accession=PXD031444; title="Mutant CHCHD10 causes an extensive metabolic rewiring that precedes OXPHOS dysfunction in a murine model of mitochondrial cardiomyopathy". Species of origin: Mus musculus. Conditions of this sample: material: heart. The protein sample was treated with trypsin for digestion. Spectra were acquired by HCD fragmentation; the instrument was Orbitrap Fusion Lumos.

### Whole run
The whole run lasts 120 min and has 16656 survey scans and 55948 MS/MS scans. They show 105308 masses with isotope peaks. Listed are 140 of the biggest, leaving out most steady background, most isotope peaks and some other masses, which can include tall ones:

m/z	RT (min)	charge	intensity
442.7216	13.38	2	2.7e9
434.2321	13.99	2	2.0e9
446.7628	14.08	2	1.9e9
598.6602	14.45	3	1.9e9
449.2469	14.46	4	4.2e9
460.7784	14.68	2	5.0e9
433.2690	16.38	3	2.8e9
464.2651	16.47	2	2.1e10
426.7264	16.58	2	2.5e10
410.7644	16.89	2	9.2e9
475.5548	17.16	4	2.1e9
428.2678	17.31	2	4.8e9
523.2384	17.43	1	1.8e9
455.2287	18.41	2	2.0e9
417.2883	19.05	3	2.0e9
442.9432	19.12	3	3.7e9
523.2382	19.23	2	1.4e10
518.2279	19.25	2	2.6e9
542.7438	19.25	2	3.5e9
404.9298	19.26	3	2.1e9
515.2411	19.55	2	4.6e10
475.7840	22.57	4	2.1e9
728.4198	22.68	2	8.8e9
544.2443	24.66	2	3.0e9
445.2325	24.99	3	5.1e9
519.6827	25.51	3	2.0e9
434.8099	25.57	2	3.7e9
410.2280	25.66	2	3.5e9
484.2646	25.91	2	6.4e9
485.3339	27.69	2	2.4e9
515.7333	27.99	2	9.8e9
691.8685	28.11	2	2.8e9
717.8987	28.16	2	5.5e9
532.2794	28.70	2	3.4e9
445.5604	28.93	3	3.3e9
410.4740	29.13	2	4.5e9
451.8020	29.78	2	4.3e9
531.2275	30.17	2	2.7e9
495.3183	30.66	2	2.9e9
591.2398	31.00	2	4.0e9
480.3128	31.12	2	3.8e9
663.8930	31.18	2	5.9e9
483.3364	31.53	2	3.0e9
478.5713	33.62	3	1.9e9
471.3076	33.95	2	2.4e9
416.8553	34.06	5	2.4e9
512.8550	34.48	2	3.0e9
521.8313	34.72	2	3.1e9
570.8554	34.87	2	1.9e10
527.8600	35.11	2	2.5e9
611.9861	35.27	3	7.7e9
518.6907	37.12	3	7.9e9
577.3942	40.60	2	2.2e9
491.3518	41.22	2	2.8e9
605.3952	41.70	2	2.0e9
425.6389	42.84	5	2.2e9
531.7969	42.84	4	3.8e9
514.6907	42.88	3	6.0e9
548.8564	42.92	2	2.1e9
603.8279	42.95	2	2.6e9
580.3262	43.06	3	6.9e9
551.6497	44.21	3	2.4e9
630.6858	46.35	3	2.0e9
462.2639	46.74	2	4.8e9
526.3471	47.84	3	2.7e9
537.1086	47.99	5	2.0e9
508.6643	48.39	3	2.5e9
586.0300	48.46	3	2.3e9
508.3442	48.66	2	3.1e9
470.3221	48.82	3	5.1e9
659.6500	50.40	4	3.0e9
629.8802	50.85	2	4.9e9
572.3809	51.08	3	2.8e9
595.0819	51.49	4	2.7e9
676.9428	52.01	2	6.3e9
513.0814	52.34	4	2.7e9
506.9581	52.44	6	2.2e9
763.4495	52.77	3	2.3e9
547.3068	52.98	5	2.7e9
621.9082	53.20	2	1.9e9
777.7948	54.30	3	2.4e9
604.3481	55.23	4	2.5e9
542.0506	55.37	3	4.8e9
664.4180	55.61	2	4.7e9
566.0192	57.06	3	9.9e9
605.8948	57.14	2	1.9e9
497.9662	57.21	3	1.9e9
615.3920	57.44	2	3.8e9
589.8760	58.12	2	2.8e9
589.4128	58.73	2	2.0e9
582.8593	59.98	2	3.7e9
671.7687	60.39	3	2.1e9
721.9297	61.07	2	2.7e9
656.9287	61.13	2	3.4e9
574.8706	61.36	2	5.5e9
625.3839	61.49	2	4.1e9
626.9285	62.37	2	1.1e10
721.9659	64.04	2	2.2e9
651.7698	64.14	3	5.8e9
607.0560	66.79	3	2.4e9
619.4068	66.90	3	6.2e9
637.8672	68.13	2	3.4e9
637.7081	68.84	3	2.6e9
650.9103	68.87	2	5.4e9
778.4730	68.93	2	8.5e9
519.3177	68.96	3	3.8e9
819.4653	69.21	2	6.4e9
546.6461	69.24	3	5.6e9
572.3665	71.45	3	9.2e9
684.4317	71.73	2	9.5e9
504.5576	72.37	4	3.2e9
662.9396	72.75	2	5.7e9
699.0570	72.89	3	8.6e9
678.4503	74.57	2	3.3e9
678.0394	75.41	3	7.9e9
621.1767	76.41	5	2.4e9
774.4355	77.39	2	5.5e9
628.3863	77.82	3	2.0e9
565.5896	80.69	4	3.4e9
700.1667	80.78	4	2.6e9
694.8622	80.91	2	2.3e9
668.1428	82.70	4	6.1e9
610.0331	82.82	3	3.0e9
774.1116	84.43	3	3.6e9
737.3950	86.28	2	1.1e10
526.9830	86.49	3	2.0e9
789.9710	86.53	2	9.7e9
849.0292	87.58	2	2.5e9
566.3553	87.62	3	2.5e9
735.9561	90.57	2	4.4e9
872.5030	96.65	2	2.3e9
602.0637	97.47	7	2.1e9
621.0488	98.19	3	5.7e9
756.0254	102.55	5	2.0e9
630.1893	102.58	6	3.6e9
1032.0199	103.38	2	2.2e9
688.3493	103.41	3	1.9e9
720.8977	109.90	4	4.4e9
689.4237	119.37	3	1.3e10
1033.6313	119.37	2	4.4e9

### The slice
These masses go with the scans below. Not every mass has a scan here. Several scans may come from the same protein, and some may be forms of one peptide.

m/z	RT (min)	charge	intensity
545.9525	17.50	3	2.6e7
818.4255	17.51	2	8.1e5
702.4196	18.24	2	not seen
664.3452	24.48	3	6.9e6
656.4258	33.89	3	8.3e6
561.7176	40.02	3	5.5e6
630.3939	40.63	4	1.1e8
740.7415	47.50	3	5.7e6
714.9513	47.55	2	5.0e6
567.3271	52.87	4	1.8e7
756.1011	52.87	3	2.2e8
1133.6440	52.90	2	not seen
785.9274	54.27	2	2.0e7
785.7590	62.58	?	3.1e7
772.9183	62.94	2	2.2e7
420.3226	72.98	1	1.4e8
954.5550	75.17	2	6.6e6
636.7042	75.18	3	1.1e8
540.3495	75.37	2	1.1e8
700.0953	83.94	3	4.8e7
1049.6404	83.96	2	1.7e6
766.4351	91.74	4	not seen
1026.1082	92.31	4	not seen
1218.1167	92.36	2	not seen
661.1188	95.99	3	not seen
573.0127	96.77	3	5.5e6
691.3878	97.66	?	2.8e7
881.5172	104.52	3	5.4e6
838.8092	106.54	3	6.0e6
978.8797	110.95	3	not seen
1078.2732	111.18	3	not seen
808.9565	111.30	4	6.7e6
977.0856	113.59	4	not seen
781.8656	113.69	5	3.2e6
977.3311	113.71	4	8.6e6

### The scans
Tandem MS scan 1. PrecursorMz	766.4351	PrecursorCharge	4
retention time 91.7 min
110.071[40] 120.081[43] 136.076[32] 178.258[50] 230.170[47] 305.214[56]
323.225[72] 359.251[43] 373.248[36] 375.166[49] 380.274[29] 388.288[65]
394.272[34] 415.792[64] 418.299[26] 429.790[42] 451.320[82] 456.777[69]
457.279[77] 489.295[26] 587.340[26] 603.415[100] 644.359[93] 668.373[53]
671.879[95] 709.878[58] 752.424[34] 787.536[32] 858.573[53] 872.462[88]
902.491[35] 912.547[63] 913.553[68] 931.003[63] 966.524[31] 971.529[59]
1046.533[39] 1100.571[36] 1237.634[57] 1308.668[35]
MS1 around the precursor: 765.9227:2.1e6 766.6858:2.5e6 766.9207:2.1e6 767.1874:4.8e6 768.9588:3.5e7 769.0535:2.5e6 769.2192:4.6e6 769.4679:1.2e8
Identified fragments: b3 603.42, y5 872.46, y1 451.32, b16^2+ 913.55, y15^2+ 931.00, y6 971.53, y8 1237.63, cleaved tag 305.21, y3 668.37, b6 858.57, immonium F 120.08, b6^2+ 429.79, immonium H 110.07, y17^2+ 1046.53, y7 1100.57, y9 1308.67, y14^2+ 902.49, b5^2+ 394.27, b5 787.54, y16^2+ 966.52
Leading candidate: K(tmtpro)GLIAAIC(cam)AGPTALLAHEVGFGC(cam)K(tmtpro) [probable]; alternatively (tmtpro)-KGLIAAIC(cam)AGPTALLAHEVGFGC(cam)K(tmtpro) [unlikely]
From: Parkinson disease protein 7 homolog (Park7, Q99LX0)

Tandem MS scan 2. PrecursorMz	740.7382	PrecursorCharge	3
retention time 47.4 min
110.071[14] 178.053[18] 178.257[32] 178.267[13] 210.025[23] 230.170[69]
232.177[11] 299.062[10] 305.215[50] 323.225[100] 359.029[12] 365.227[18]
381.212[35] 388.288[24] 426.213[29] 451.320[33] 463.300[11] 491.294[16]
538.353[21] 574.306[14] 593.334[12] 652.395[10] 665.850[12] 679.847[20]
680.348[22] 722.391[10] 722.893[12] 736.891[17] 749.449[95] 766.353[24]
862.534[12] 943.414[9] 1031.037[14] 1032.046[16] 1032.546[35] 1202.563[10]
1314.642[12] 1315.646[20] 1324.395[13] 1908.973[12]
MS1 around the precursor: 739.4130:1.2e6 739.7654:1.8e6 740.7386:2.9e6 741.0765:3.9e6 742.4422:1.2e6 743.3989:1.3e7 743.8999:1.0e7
Identified fragments: y4 749.45, cleaved tag 305.22, y1 451.32, b3 766.35, b5^2+ isotope 680.35, y2 538.35, b5^2+ 679.85, b1 491.29, y5 862.53, a1 463.30, y3 652.40
Leading candidate: (tmtpro)-WC(cam)DC(cam)K(tmtpro)LPNSK(tmtpro) [probable]
From: TAR DNA-binding protein 43 (Tardbp, Q921F2)

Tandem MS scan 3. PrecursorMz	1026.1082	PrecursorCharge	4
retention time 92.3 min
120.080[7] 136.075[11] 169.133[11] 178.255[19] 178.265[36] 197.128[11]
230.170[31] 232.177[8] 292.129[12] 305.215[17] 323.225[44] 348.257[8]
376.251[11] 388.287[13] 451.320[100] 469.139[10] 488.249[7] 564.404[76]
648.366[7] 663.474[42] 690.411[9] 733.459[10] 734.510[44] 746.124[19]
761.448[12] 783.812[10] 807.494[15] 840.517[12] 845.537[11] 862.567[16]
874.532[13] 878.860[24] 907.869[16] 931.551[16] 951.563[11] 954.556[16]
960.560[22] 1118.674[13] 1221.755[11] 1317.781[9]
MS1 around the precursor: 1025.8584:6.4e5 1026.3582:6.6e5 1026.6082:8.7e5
Identified fragments: none
Leading candidate: no peptide assigned

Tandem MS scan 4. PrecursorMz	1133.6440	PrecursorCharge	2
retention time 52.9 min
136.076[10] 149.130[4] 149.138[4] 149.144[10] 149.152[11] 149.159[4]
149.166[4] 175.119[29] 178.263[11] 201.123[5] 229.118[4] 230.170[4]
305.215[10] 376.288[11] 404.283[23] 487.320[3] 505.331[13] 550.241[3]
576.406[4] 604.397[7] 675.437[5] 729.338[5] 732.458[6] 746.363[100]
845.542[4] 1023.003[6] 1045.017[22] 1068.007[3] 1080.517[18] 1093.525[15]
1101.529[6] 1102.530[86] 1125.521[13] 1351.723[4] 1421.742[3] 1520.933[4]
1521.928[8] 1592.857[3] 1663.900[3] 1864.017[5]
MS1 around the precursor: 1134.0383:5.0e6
Identified fragments: y6 746.36, y1 175.12, b1 404.28, b2 505.33, a1 376.29, cleaved tag 305.22, b10 isotope 1521.93, b3 604.40, b5 732.46, y6-17 729.34, TV internal 201.12, b4 675.44, b10 1520.93, b6 845.54, a3 576.41, b2-18 487.32, y10 1421.74, y4 550.24
Leading candidate: (tmtpro)-VTVAGLAGK(tmtpro)DPVQC(cam)SR [confident]
From: Parkinson disease protein 7 homolog (Park7, Q99LX0)

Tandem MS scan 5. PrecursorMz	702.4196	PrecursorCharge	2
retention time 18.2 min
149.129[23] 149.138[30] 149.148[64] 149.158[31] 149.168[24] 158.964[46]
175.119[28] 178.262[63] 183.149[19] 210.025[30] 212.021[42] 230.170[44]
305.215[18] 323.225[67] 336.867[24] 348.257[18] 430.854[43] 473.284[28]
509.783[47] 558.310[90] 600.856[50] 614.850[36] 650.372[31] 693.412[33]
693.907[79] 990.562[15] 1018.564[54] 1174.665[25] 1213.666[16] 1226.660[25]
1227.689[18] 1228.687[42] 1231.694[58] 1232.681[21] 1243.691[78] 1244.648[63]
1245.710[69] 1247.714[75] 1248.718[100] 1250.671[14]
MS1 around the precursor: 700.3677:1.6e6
Identified fragments: precursor-17^2+ 693.91, precursor-18^2+ 693.41, y4 473.28, y1 175.12, cleaved tag 305.22
Leading candidate: QK(tmtpro)LQELQGR [possible]
From: Apolipoprotein A-I (Apoa1, Q00623), if the peptide is right

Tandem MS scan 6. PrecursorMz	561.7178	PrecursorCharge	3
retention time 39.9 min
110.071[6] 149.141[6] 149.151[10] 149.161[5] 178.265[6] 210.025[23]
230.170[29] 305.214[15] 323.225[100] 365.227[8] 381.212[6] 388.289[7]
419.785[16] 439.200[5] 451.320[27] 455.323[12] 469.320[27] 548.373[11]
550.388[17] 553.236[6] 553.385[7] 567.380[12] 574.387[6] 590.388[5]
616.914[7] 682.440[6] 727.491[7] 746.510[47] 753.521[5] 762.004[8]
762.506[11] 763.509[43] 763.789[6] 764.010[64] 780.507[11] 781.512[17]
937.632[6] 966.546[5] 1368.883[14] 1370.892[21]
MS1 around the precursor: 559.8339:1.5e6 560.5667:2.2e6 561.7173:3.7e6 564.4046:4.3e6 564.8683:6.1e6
Identified fragments: y4 746.51, b3^2+ 469.32, y1 451.32, y2 550.39, b2^2+ 419.79, cleaved tag 305.21, b5^2+ 567.38, b6^2+ 616.91, b3 937.63
Leading candidate: (tmtpro)-TK(tmtpro)VPVVK(tmtpro) [confident]
From: Ankyrin repeat domain-containing protein 1 (Ankrd1, Q9CR42)

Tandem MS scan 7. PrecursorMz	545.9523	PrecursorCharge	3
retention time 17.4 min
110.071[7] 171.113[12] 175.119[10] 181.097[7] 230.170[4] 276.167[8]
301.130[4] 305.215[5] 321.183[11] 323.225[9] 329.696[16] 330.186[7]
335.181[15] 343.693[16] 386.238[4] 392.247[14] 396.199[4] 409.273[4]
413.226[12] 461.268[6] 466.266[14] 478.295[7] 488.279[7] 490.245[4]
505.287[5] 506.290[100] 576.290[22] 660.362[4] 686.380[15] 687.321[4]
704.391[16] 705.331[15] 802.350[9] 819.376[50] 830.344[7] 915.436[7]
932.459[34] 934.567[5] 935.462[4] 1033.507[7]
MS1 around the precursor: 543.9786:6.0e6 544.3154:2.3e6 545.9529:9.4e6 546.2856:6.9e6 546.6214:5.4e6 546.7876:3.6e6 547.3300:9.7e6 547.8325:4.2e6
Identified fragments: b2 506.29, y6 819.38, y7 932.46, y4 576.29, b4 704.39, b4-18 686.38, y5 705.33, b1 392.25, y3 413.23, y1 175.12, y6-17 802.35, y2 276.17, a2 478.30, immonium H 110.07, b2-18 488.28, y8 1033.51, y7-17 915.44, cleaved tag 305.22, y3-17 396.20, y5-18 687.32, YH internal 301.13
Leading candidate: (tmtpro)-SNPTLNEYHTR [confident]
From: Apolipoprotein A-I (Apoa1, Q00623)

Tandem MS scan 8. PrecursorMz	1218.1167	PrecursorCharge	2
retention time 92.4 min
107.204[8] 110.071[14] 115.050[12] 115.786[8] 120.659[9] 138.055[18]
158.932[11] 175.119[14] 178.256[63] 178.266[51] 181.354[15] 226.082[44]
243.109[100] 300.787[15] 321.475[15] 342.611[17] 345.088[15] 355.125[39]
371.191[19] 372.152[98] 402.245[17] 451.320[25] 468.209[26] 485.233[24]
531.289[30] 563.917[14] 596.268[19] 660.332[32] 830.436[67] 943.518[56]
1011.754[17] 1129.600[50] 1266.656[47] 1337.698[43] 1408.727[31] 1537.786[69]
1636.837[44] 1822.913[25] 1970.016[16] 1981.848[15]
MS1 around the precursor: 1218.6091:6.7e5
Identified fragments: b2 243.11, b3 372.15, y13 1537.79, y7 830.44, y8 943.52, y9 1129.60, y10 1266.66, b2-17 226.08, y14 1636.84, y11 1337.70, b3-17 355.13, y5 660.33, y12 1408.73, y4 531.29, b4-17 468.21, y15 1822.91, b4 485.23, QEL internal 371.19, b5-17 596.27, y3 402.25, immonium H 110.07, y1 175.12
Leading candidate: NQELQWVEAAHWIGLEENLR [confident]
From: Band 3 anion transport protein (Slc4a1, P04919)

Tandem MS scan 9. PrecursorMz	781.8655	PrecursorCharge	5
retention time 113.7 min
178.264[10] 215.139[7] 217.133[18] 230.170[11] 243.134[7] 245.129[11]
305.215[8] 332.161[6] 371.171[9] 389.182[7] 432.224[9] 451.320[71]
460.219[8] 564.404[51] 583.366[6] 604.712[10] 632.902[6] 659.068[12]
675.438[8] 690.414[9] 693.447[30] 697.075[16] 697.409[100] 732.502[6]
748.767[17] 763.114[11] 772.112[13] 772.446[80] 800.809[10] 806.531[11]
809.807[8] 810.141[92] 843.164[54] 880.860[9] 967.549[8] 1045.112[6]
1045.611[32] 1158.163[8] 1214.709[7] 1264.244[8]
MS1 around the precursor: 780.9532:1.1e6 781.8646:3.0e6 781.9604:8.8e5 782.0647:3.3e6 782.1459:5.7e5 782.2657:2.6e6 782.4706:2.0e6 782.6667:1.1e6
Identified fragments: b9^3+ 697.41, b13^3+ 810.14, b12^3+ 772.45, y1 451.32, b14^3+ 843.16, y2 564.40, b9^2+ 1045.61, y3 693.45, PF-28 internal 217.13, b11^3+ 748.77, b8^3+ 659.07, y4 806.53, PF internal 245.13, b7^3+ 604.71, b6^2+ 690.41, b15^3+ 880.86, b12^2+ 1158.16, b14^2+ 1264.24, y3-18 675.44, cleaved tag 305.22, PFSGA internal 460.22, b13^2+ 1214.71, PFSG internal 389.18, LE internal 243.13, LE-28 internal 215.14, PFS internal 332.16, b5^2+ 632.90, b4^2+ 583.37
Leading candidate: (tmtpro)-IK(tmtpro)EWVDK(tmtpro)YDPGALVIPFSGALELK(tmtpro) [confident]
From: Obg-like ATPase 1 (Ola1, Q9CZ30)

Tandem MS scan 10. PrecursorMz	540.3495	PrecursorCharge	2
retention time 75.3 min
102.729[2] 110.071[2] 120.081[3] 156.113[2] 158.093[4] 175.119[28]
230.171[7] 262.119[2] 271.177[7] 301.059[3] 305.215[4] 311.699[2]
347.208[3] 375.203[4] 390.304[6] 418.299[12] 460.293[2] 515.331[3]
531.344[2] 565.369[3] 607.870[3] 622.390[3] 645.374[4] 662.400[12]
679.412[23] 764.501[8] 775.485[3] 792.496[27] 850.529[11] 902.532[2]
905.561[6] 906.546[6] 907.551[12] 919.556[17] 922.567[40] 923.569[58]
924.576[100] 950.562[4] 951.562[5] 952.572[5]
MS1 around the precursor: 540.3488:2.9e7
Identified fragments: y1 175.12, b5 792.50, b4 679.41, b1 418.30, y6 662.40, a5 764.50, y2-17 271.18, a1 390.30, cleaved tag 305.22, y1-17 158.09, FGGL internal 375.20, y6-17 645.37, y5 515.33, b3 622.39, immonium F 120.08, b2 565.37, precursor-18^2+ 531.34, FGG internal 262.12
Leading candidate: (tmtpro)-IFGGLIR [confident]
From: Band 3 anion transport protein (Slc4a1, P04919)

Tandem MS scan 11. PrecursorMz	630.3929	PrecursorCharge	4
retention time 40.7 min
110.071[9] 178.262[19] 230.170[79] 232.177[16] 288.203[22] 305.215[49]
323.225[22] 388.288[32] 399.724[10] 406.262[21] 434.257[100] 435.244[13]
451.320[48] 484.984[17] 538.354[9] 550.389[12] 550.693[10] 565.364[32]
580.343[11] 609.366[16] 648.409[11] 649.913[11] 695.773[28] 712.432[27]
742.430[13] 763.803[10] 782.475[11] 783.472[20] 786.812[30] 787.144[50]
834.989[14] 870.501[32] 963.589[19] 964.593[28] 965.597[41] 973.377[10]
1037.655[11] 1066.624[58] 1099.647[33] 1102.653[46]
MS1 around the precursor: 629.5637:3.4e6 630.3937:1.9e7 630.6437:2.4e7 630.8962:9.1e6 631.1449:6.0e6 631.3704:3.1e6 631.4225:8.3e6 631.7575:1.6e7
Identified fragments: none
Leading candidate: none found

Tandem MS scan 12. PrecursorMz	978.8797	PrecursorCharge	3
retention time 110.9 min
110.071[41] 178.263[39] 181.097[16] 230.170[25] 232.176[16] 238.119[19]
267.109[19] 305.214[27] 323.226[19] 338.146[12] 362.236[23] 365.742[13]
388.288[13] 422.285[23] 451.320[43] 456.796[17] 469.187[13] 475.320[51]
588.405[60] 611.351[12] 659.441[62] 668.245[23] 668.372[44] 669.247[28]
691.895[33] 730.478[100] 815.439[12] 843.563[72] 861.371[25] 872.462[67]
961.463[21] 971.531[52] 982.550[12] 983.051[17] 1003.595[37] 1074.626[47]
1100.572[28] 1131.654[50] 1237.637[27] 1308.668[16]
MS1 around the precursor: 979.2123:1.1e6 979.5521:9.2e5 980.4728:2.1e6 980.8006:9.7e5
Against scan 1, this peptide measures about 128.09 Da lighter. The peaks in common include that scan's y1, y3, y5, y6, y7, y8 and y9. Shifted by that mass: scan 1's b3 to 475.32 (b2 here), b5 to 659.44 (b4 here), b6 to 730.48 (b5 here).
Identified fragments: b5 730.48, b6 843.56, y5 872.46, b4 659.44, b3 588.41, y6 971.53, b2 475.32, b9 1131.65, b8 1074.63, y3 668.37, y1 451.32, immonium H 110.07, b7 1003.60, y7 1100.57, y8 1237.64, cleaved tag 305.21, b1 362.24, HE internal 267.11, b17^2+ isotope 983.05, y9 1308.67, b17^2+ 982.55, y4 815.44, y2 611.35, AHE internal 338.15
Leading candidate: (tmtpro)-GLIAAIC(cam)AGPTALLAHEVGFGC(cam)K(tmtpro) [confident]
From: Parkinson disease protein 7 homolog (Park7, Q99LX0)

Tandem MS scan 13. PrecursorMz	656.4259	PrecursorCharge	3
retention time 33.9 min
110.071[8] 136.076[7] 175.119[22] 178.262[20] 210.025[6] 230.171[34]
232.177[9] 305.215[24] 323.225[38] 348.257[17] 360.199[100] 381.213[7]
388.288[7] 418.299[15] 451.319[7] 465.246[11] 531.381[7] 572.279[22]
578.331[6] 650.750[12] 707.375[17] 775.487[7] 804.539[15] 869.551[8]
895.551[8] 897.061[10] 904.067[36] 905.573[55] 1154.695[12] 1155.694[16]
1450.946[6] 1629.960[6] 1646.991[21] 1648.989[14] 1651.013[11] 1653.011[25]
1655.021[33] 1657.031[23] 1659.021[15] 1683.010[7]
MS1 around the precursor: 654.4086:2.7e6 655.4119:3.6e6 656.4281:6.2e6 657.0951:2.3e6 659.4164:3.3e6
Identified fragments: y3 360.20, cleaved tag 305.22, y5 572.28, y1 175.12, b1 418.30, b6^2+ 804.54, precursor-17^3+ 650.75, b2 531.38, y8^2+ 775.49
Leading candidate: (tmtpro)-LLK(tmtpro)K(tmtpro)PDQGR [confident]
From: Vacuolar protein sorting-associated protein 35 (Vps35, Q9EQH3)

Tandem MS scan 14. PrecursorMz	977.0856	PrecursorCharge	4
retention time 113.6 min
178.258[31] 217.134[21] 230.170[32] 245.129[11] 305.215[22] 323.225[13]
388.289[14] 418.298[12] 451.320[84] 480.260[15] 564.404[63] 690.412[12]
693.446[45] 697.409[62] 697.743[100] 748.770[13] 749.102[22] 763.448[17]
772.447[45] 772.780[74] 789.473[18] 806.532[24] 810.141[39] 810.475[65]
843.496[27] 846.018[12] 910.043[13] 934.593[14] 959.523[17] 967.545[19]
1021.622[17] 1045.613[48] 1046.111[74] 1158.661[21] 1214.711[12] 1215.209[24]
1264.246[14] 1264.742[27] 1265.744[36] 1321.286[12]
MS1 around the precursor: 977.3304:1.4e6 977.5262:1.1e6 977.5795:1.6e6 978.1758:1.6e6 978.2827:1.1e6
Same neutral mass as scan 9, in a different charge state and at about the same time. Recurring here: scan 9's b12^3+, b13^2+, b13^3+, b14^2+, y1, y2, y3 and y4.
Identified fragments: b9^3+ isotope 697.74, y1 451.32, b9^2+ isotope 1046.11, b12^3+ isotope 772.78, b13^3+ isotope 810.48, y2 564.40, b9^3+ 697.41, b9^2+ 1045.61, b12^3+ 772.45, y3 693.45, b13^3+ 810.14, y9 1265.74, b14^2+ isotope 1264.74, y4 806.53, b13^2+ isotope 1215.21, cleaved tag 305.22, b11^3+ isotope 749.10, PF-28 internal 217.13, y7 1021.62, y6 934.59, b14^2+ 1264.25, b11^3+ 748.77, b1 418.30, b6^2+ 690.41, b13^2+ 1214.71, PF internal 245.13
Leading candidate: (tmtpro)-IK(tmtpro)EWVDK(tmtpro)YDPGALVIPFSGALELK(tmtpro) [probable]
From: Obg-like ATPase 1 (Ola1, Q9CZ30)

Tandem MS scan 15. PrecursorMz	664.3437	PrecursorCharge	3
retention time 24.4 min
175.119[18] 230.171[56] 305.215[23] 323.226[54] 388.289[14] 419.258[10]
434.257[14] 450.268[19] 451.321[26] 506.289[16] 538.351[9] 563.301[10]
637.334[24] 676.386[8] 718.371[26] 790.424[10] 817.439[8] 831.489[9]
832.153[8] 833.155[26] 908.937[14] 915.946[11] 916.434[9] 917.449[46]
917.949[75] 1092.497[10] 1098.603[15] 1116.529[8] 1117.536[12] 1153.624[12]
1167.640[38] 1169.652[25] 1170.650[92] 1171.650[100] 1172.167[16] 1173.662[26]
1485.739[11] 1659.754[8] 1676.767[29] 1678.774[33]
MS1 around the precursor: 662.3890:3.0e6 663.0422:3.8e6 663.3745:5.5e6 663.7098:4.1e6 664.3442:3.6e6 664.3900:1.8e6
Identified fragments: b4 718.37, y7^2+ 637.33, cleaved tag 305.22, y4^2+ 450.27, y1 175.12, b2 506.29, y9 1485.74, b1 419.26, b7 1092.50, b5 817.44
Leading candidate: (tmtpro)-NSPDVC(cam)DEYK(tmtpro)R [probable]
From: Ankyrin repeat domain-containing protein 1 (Ankrd1, Q9CR42)

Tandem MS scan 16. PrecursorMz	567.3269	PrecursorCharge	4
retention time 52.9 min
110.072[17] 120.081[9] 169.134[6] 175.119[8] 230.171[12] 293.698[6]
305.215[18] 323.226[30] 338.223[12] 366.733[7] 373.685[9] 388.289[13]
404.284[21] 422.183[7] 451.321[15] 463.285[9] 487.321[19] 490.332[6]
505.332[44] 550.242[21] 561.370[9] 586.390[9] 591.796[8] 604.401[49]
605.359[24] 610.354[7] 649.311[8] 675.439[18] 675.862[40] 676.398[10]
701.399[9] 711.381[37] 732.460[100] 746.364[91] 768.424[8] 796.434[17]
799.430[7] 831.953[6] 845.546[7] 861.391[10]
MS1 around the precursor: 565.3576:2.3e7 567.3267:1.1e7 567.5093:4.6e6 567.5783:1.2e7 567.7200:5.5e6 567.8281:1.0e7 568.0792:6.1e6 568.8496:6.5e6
Same neutral mass as scan 4, in a different charge state and at about the same time. The peaks in common include scan 4's b2, b3, b4, b5, b6, y1, y4 and y6.
Identified fragments: b5 732.46, y6 746.36, b3 604.40, b2 505.33, y9^2+ 675.86, y10^2+ 711.38, GK(tmtpro)D internal 605.36, b1 404.28, y4 550.24, b2-18 487.32, b4 675.44, cleaved tag 305.22, y12^2+ 796.43, y7 861.39, AGK(tmtpro)D internal 676.40, b3-18 586.39, y6^2+ 373.69, AGK(tmtpro) internal 561.37, y1 175.12, y5 649.31, b6 845.55, y3 422.18, GK(tmtpro) internal 490.33, y13^2+ 831.95
Leading candidate: (tmtpro)-VTVAGLAGK(tmtpro)DPVQC(cam)SR [confident]
From: Parkinson disease protein 7 homolog (Park7, Q99LX0)

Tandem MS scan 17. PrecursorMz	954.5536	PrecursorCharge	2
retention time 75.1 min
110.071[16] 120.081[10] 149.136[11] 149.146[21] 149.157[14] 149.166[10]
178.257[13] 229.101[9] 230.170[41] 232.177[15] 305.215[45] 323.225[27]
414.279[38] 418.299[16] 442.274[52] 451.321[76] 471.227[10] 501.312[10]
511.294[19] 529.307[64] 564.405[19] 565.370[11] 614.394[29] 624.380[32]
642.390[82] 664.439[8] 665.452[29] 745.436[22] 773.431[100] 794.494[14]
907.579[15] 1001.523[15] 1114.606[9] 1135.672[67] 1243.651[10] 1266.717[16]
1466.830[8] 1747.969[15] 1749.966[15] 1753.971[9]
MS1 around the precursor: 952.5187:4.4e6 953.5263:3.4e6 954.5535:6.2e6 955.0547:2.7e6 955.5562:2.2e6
Identified fragments: b4 773.43, b3 642.39, y1 451.32, y7 1135.67, b2 529.31, b1 442.27, cleaved tag 305.22, a1 414.28, b3-18 624.38, a3 614.39, y3 665.45, a4 745.44, y2 564.41, b2-18 511.29, y8 1266.72, immonium H 110.07, b6 1001.52, y5 907.58, y4 794.49, b8 1243.65, PMLE internal 471.23, a2 501.31, b7 1114.61, MP internal 229.10, y10 1466.83
Leading candidate: (tmtpro)-HSLMPMLETLK(tmtpro) [confident]
From: Apolipoprotein A-I (Apoa1, Q00623)

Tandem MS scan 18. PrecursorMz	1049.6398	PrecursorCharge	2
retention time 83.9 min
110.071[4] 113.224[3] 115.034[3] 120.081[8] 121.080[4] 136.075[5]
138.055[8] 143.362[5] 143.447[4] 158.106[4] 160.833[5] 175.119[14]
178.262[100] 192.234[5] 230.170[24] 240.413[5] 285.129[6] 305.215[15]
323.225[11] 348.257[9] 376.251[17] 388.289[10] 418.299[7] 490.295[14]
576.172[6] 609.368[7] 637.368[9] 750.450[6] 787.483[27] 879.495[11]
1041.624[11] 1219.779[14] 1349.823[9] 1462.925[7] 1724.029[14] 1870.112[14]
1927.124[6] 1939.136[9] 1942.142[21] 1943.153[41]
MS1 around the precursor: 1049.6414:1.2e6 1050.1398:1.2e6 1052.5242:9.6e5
Identified fragments: y7 787.48, b1 376.25, cleaved tag 305.22, b2 490.30, y8 1219.78, y1 175.12, b5 879.50, b3 637.37, a1 348.26, immonium F 120.08, a3 609.37, b4 750.45
Leading candidate: (tmtpro)-ANFLEK(tmtpro)PVLGFVR [confident]
From: Band 3 anion transport protein (Slc4a1, P04919)

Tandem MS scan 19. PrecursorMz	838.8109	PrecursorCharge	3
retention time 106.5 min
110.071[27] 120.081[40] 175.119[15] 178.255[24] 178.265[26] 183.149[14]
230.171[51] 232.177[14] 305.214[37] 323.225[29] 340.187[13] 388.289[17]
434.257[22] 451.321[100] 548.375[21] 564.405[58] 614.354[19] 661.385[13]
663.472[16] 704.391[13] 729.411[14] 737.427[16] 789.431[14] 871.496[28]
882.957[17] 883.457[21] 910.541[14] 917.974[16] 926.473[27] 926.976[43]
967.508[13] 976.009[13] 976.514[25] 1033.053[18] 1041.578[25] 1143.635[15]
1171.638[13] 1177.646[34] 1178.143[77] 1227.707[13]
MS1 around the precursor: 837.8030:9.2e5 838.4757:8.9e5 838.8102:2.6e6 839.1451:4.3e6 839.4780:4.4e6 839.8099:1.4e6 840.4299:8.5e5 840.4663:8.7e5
Identified fragments: y1 451.32, y2 564.41, b13^2+ isotope 926.98, immonium F 120.08, cleaved tag 305.21, b5-17 871.50, b13^2+ 926.47, y6 1041.58, b14^2+ isotope 976.51, b1 434.26, b12^2+ isotope 883.46, b8^2+ 614.35, b12^2+ 882.96, b13-17^2+ 917.97, b10^2+ 737.43, y3 663.47, y5 910.54, b8 1227.71, PLE internal 340.19, b14^2+ 976.01, b14-17^2+ 967.51, b3 661.39
Leading candidate: (tmtpro)-ELNARPLEVFMC(cam)SVLK(tmtpro) [confident]
From: Small COPII coat GTPase SAR1B (Sar1b, Q9CQC9)

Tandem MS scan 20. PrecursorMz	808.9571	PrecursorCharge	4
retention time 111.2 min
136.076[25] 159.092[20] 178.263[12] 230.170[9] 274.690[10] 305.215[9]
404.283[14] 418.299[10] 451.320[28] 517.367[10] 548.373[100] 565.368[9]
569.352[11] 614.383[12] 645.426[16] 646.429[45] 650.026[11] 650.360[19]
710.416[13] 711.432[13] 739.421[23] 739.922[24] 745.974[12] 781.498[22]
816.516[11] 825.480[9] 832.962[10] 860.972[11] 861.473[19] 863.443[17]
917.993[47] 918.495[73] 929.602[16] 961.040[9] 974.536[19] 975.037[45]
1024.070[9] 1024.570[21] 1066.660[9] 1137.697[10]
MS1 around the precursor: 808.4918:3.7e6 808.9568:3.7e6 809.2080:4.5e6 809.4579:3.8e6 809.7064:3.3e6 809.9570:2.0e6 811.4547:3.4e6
Identified fragments: y2 548.37, b15^2+ isotope 918.50, b15^2+ 917.99, y1 451.32, immonium Y 136.08, b12^2+ isotope 739.92, b12^2+ 739.42, b17^2+ isotope 1024.57, immonium W 159.09, b14^2+ isotope 861.47, b16^2+ 974.54, b6 929.60, y3 711.43, b8^2+ 569.35, b14^2+ 860.97, b5 816.52, b8 1137.70, b2 517.37, b1 418.30, y2^2+ 274.69, b17^2+ 1024.07, b7 1066.66, cleaved tag 305.22, y4 825.48
Leading candidate: (tmtpro)-LVEGILHAPDAGWGNLVYVVNYPK(tmtpro) [confident]
From: TAR DNA-binding protein 43 (Tardbp, Q921F2)

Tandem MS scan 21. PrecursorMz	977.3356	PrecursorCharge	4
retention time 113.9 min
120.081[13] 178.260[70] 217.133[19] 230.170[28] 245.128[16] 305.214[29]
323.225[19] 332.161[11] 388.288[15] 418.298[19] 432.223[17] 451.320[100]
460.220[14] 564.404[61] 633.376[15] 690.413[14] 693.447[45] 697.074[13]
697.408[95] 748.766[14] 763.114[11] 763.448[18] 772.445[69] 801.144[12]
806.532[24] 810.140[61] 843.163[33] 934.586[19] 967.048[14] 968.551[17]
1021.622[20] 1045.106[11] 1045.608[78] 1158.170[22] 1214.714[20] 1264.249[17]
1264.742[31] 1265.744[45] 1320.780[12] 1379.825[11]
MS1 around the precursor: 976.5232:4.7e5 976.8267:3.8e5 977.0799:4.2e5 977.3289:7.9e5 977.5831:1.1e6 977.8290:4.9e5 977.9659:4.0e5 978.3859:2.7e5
Identified fragments: y1 451.32, b9^3+ 697.41, b9^2+ 1045.61, b12^3+ 772.45, y2 564.40, b13^3+ 810.14, y3 693.45, y9 1265.74, b14^3+ 843.16, b14^2+ isotope 1264.74, cleaved tag 305.21, y4 806.53, b12^2+ 1158.17, y7 1021.62, b13^2+ 1214.71, y6 934.59, PF-28 internal 217.13, b1 418.30, b14^2+ 1264.25, PF internal 245.13, y9^2+ 633.38, b6^2+ 690.41, b11^3+ 748.77, PFSGA internal 460.22, immonium F 120.08, b15^2+ 1320.78, PFS internal 332.16, b6 1379.83
Leading candidate: (tmtpro)-IK(tmtpro)EWVDK(tmtpro)YDPGALVIPFSGALELK(tmtpro) isolated at M+1 [confident]
From: Obg-like ATPase 1 (Ola1, Q9CZ30)

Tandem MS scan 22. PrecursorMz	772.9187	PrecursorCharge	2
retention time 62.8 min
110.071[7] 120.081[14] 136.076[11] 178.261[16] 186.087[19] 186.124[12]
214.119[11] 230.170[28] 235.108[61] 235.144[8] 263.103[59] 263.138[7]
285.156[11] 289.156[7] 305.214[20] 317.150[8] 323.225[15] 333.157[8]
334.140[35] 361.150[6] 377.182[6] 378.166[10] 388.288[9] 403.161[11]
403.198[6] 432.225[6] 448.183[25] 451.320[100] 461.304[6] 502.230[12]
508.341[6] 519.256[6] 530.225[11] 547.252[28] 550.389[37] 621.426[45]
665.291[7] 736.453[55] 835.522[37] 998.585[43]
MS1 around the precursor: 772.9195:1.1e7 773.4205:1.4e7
Identified fragments: y1 451.32, a2 235.11, b2 263.10, y4 736.45, y3 621.43, y6 998.59, y2 550.39, y5 835.52, b3 334.14, b5 547.25, b4 448.18, cleaved tag 305.21, AN internal 186.09, immonium F 120.08, NV-28 internal 186.12, immonium Y 136.08, ANV internal 285.16, b5-17 530.23, NV internal 214.12, YVD internal 378.17, FAN internal 333.16, VY-28 internal 235.14, VY internal 263.14, NVY internal 377.18, FANV internal 432.23, a5 519.26
Leading candidate: DFANVYVDAVK(tmtpro) [confident]
From: Apolipoprotein A-I (Apoa1, Q00623)

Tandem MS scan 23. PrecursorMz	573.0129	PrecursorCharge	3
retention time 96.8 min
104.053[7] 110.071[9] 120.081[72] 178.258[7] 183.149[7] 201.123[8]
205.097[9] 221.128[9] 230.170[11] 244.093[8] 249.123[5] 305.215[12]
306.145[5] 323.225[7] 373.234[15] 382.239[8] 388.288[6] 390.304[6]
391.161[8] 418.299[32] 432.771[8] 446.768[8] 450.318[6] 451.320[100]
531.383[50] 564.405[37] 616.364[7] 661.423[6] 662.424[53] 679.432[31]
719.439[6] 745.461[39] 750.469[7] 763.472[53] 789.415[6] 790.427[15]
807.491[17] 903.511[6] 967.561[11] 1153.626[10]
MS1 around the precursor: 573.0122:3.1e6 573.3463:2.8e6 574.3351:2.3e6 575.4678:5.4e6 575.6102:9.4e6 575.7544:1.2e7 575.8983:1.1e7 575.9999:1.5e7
Identified fragments: y1 451.32, immonium F 120.08, b4 763.47, b3 662.42, b2 531.38, b4-18 745.46, y2 564.41, b1 418.30, y3 679.43, y5 807.49, cleaved tag 305.22, b6 967.56, b8 1153.63, TF-28 internal 221.13, FG internal 205.10, GAD internal 244.09, FGAD internal 391.16, y4 750.47, immonium M 104.05, a1 390.30, y3-18 661.42, TFG internal 306.15, TF internal 249.12
Leading candidate: (tmtpro)-LLMTFGADLK(tmtpro) [confident]
From: Ankyrin repeat domain-containing protein 1 (Ankrd1, Q9CR42)

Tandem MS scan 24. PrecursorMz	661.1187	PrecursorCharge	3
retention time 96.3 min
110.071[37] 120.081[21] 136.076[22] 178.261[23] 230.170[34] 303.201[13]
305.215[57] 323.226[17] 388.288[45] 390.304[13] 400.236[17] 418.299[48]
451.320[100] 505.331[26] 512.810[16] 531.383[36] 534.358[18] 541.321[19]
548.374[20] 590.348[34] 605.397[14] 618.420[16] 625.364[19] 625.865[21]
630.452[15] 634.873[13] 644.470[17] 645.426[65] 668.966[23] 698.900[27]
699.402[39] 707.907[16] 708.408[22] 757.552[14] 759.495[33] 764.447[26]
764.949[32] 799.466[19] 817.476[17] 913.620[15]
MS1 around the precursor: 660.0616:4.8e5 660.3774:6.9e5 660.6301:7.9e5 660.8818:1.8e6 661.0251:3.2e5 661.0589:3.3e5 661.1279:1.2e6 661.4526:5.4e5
Identified fragments: y1 451.32, y3 645.43, cleaved tag 305.22, b1 418.30, b2 531.38, b6^2+ 668.97, immonium F 120.08, y2 548.37, b3 644.47, b4 757.55, a1 390.30
Leading candidate: (tmtpro)-ILLLFK(tmtpro)PPK(tmtpro) [confident]
From: Band 3 anion transport protein (Slc4a1, P04919)

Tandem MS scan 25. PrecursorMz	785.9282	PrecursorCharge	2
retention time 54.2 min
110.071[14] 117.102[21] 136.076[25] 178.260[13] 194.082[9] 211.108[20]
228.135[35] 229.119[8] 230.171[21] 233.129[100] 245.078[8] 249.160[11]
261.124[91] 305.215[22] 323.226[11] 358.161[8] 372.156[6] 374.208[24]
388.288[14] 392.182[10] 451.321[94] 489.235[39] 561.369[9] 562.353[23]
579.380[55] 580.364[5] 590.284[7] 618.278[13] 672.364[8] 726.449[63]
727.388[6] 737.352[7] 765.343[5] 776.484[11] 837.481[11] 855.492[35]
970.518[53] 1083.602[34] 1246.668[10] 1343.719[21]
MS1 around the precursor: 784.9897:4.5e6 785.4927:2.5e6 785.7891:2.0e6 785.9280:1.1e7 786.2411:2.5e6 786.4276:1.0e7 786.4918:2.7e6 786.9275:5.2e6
Identified fragments: PY-28 internal 233.13, y1 451.32, PY internal 261.12, y3 726.45, y2 579.38, y5 970.52, PYLD internal 489.24, y4 855.49, b2 228.14, y6 1083.60, immonium Y 136.08, PYL internal 374.21, y2-17 562.35, cleaved tag 305.22, y8 1343.72, b2-17 211.11, PYLDE internal 618.28, y4-18 837.48, YLD internal 392.18, y7 1246.67, y2-18 561.37, DE internal 245.08, y8^2+ 672.36, LD internal 229.12, LDE internal 358.16, y9-18^2+ 727.39, PYLDEF internal 765.34
Leading candidate: VQPYLDEFQK(tmtpro) [confident]
From: Apolipoprotein A-I (Apoa1, Q00623)

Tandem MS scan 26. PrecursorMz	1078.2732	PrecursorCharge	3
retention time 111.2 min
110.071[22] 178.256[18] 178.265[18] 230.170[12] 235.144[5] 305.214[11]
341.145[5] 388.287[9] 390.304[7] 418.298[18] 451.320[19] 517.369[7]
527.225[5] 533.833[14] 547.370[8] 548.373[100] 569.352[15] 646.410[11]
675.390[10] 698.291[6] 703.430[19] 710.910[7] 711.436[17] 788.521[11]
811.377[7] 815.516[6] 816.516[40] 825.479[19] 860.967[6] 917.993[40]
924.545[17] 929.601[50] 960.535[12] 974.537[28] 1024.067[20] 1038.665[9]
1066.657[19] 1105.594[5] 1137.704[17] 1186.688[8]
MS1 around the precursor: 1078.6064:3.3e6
The same neutral mass as scan 20, in a different charge state and at about the same time. Shared peaks include that scan's b14^2+, b15^2+, b16^2+, b17^2+, y1, y2, y3 and y4.
Identified fragments: y2 548.37, b6 929.60, b5 816.52, b15^2+ 917.99, b16^2+ 974.54, immonium H 110.07, b17^2+ 1024.07, y1 451.32, b4 703.43, b7 1066.66, y4 825.48, b1 418.30, b8 1137.70, y3 711.44, y5 924.55, b8^2+ 569.35, b7^2+ 533.83, a5 788.52, cleaved tag 305.21, b3 646.41, b10^2+ 675.39, a7 1038.67, y7 1186.69, a1 390.30, b11^2+ 710.91, b2 517.37, b14^2+ 860.97, PDAGW internal 527.23, b18^2+ 1105.59, PDAG internal 341.15
Leading candidate: (tmtpro)-LVEGILHAPDAGWGNLVYVVNYPK(tmtpro) [confident]
From: TAR DNA-binding protein 43 (Tardbp, Q921F2)

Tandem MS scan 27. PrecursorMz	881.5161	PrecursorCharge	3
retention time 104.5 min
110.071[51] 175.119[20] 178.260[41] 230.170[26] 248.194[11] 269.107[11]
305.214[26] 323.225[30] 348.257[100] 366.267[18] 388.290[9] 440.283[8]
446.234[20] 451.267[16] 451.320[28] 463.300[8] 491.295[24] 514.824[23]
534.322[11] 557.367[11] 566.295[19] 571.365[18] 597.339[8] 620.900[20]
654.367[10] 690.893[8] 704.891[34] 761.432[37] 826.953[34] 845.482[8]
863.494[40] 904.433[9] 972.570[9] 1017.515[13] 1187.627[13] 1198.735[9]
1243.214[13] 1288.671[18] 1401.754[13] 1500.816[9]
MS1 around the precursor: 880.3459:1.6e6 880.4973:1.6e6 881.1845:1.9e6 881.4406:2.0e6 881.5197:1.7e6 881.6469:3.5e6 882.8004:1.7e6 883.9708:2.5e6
Identified fragments: cleaved tag 305.21, b3^2+ 514.82, b5^2+ 620.90, y1 175.12, b4^2+ 571.37, y11 1288.67, y10 1187.63, y8 1017.52, y12 1401.75, y7 904.43, y13 1500.82, a1 440.28
Leading candidate: (tmtpro)-YK(tmtpro)QIVLTGILEQVVNC(cam)R isolated at M+1 [confident]
From: Vacuolar protein sorting-associated protein 35 (Vps35, Q9EQH3)

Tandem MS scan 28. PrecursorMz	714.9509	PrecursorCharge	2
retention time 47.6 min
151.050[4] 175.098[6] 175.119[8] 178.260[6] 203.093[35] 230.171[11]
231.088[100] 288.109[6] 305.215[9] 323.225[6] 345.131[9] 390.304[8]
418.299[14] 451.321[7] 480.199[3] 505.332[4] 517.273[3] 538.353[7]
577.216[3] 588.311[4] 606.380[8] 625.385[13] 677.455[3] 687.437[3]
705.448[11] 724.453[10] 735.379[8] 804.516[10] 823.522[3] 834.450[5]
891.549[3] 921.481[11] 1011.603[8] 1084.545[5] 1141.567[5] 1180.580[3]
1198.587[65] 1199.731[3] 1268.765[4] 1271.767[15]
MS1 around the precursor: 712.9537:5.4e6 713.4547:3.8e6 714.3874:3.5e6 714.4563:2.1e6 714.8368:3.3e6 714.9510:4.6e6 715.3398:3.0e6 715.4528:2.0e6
Identified fragments: b1 418.30, y3 625.39, b4 705.45, b5 804.52, y4 724.45, cleaved tag 305.22, y7 1011.60, a1 390.30, b3 606.38, y2 538.35, y1 451.32, b2 505.33, y5 823.52, b6 891.55, b4-18 687.44, a4 677.46
Leading candidate: (tmtpro)-ISTVVSSK(tmtpro) [confident]
From: Signal recognition particle 14 kDa protein (Srp14, P16254)

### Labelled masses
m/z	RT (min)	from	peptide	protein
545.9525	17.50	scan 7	(tmtpro)-SNPTLNEYHTR	Apoa1
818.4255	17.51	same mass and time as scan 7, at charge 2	(tmtpro)-SNPTLNEYHTR	Apoa1
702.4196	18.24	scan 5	QK(tmtpro)LQELQGR (uncertain)	Apoa1, if the peptide is right
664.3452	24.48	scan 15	(tmtpro)-NSPDVC(cam)DEYK(tmtpro)R	Ankrd1
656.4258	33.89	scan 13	(tmtpro)-LLK(tmtpro)K(tmtpro)PDQGR	Vps35
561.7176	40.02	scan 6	(tmtpro)-TK(tmtpro)VPVVK(tmtpro)	Ankrd1
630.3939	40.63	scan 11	unassigned	-
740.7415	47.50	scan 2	(tmtpro)-WC(cam)DC(cam)K(tmtpro)LPNSK(tmtpro)	Tardbp
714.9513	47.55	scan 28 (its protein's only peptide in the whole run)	(tmtpro)-ISTVVSSK(tmtpro)	Srp14 (rests on one peptide)
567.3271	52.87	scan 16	(tmtpro)-VTVAGLAGK(tmtpro)DPVQC(cam)SR	Park7
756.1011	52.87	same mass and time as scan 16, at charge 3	(tmtpro)-VTVAGLAGK(tmtpro)DPVQC(cam)SR	Park7
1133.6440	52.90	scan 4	(tmtpro)-VTVAGLAGK(tmtpro)DPVQC(cam)SR	Park7
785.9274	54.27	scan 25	VQPYLDEFQK(tmtpro)	Apoa1
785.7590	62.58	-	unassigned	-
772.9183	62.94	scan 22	DFANVYVDAVK(tmtpro)	Apoa1
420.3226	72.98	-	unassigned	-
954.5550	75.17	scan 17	(tmtpro)-HSLMPMLETLK(tmtpro)	Apoa1
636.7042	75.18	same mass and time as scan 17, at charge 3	(tmtpro)-HSLMPMLETLK(tmtpro)	Apoa1
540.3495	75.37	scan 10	(tmtpro)-IFGGLIR	Slc4a1
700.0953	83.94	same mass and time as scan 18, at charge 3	(tmtpro)-ANFLEK(tmtpro)PVLGFVR	Slc4a1
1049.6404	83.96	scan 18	(tmtpro)-ANFLEK(tmtpro)PVLGFVR	Slc4a1
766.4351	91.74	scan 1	K(tmtpro)GLIAAIC(cam)AGPTALLAHEVGFGC(cam)K(tmtpro) (site uncertain)	Park7
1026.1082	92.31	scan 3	unassigned	-
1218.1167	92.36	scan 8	NQELQWVEAAHWIGLEENLR	Slc4a1
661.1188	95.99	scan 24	(tmtpro)-ILLLFK(tmtpro)PPK(tmtpro)	Slc4a1
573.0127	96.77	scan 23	(tmtpro)-LLMTFGADLK(tmtpro)	Ankrd1
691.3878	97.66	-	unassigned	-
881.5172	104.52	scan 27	(tmtpro)-YK(tmtpro)QIVLTGILEQVVNC(cam)R isolated at M+1	Vps35
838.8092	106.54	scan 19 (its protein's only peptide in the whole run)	(tmtpro)-ELNARPLEVFMC(cam)SVLK(tmtpro)	Sar1b (rests on one peptide)
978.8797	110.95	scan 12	(tmtpro)-GLIAAIC(cam)AGPTALLAHEVGFGC(cam)K(tmtpro)	Park7
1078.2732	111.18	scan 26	(tmtpro)-LVEGILHAPDAGWGNLVYVVNYPK(tmtpro)	Tardbp
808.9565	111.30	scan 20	(tmtpro)-LVEGILHAPDAGWGNLVYVVNYPK(tmtpro)	Tardbp
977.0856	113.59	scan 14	(tmtpro)-IK(tmtpro)EWVDK(tmtpro)YDPGALVIPFSGALELK(tmtpro)	Ola1
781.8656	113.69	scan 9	(tmtpro)-IK(tmtpro)EWVDK(tmtpro)YDPGALVIPFSGALELK(tmtpro)	Ola1
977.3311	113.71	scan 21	(tmtpro)-IK(tmtpro)EWVDK(tmtpro)YDPGALVIPFSGALELK(tmtpro) isolated at M+1	Ola1

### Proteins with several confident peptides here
- Scans 1, 4, 12 and 16: 3 peptides of Parkinson disease protein 7 homolog (Park7, Q99LX0). These scans cover residues 33-48 and 99-122 of its 189 residues.
- Scans 2, 20 and 26: 2 peptides of TAR DNA-binding protein 43 (Tardbp, Q921F2). These scans cover residues 56-79 and 172-181 of its 414 residues.
- Scans 6, 15 and 23: 3 peptides of Ankyrin repeat domain-containing protein 1 (Ankrd1, Q9CR42). These scans cover residues 102-108, 144-154 and 270-279 of its 319 residues.
- Scans 7, 17, 22 and 25: 4 peptides of Apolipoprotein A-I (Apoa1, Q00623). These scans cover residues 36-46, 120-129, 206-216 and 237-247 of its 264 residues. Scan 5 may belong here too.
- Scans 8, 10, 18 and 24: 4 peptides of Band 3 anion transport protein (Slc4a1, P04919). These scans cover residues 84-103, 247-259, 397-403 and 827-835 of its 929 residues.
- Scans 13 and 27: 2 peptides of Vacuolar protein sorting-associated protein 35 (Vps35, Q9EQH3). These scans cover residues 238-254 and 660-668 of its 796 residues.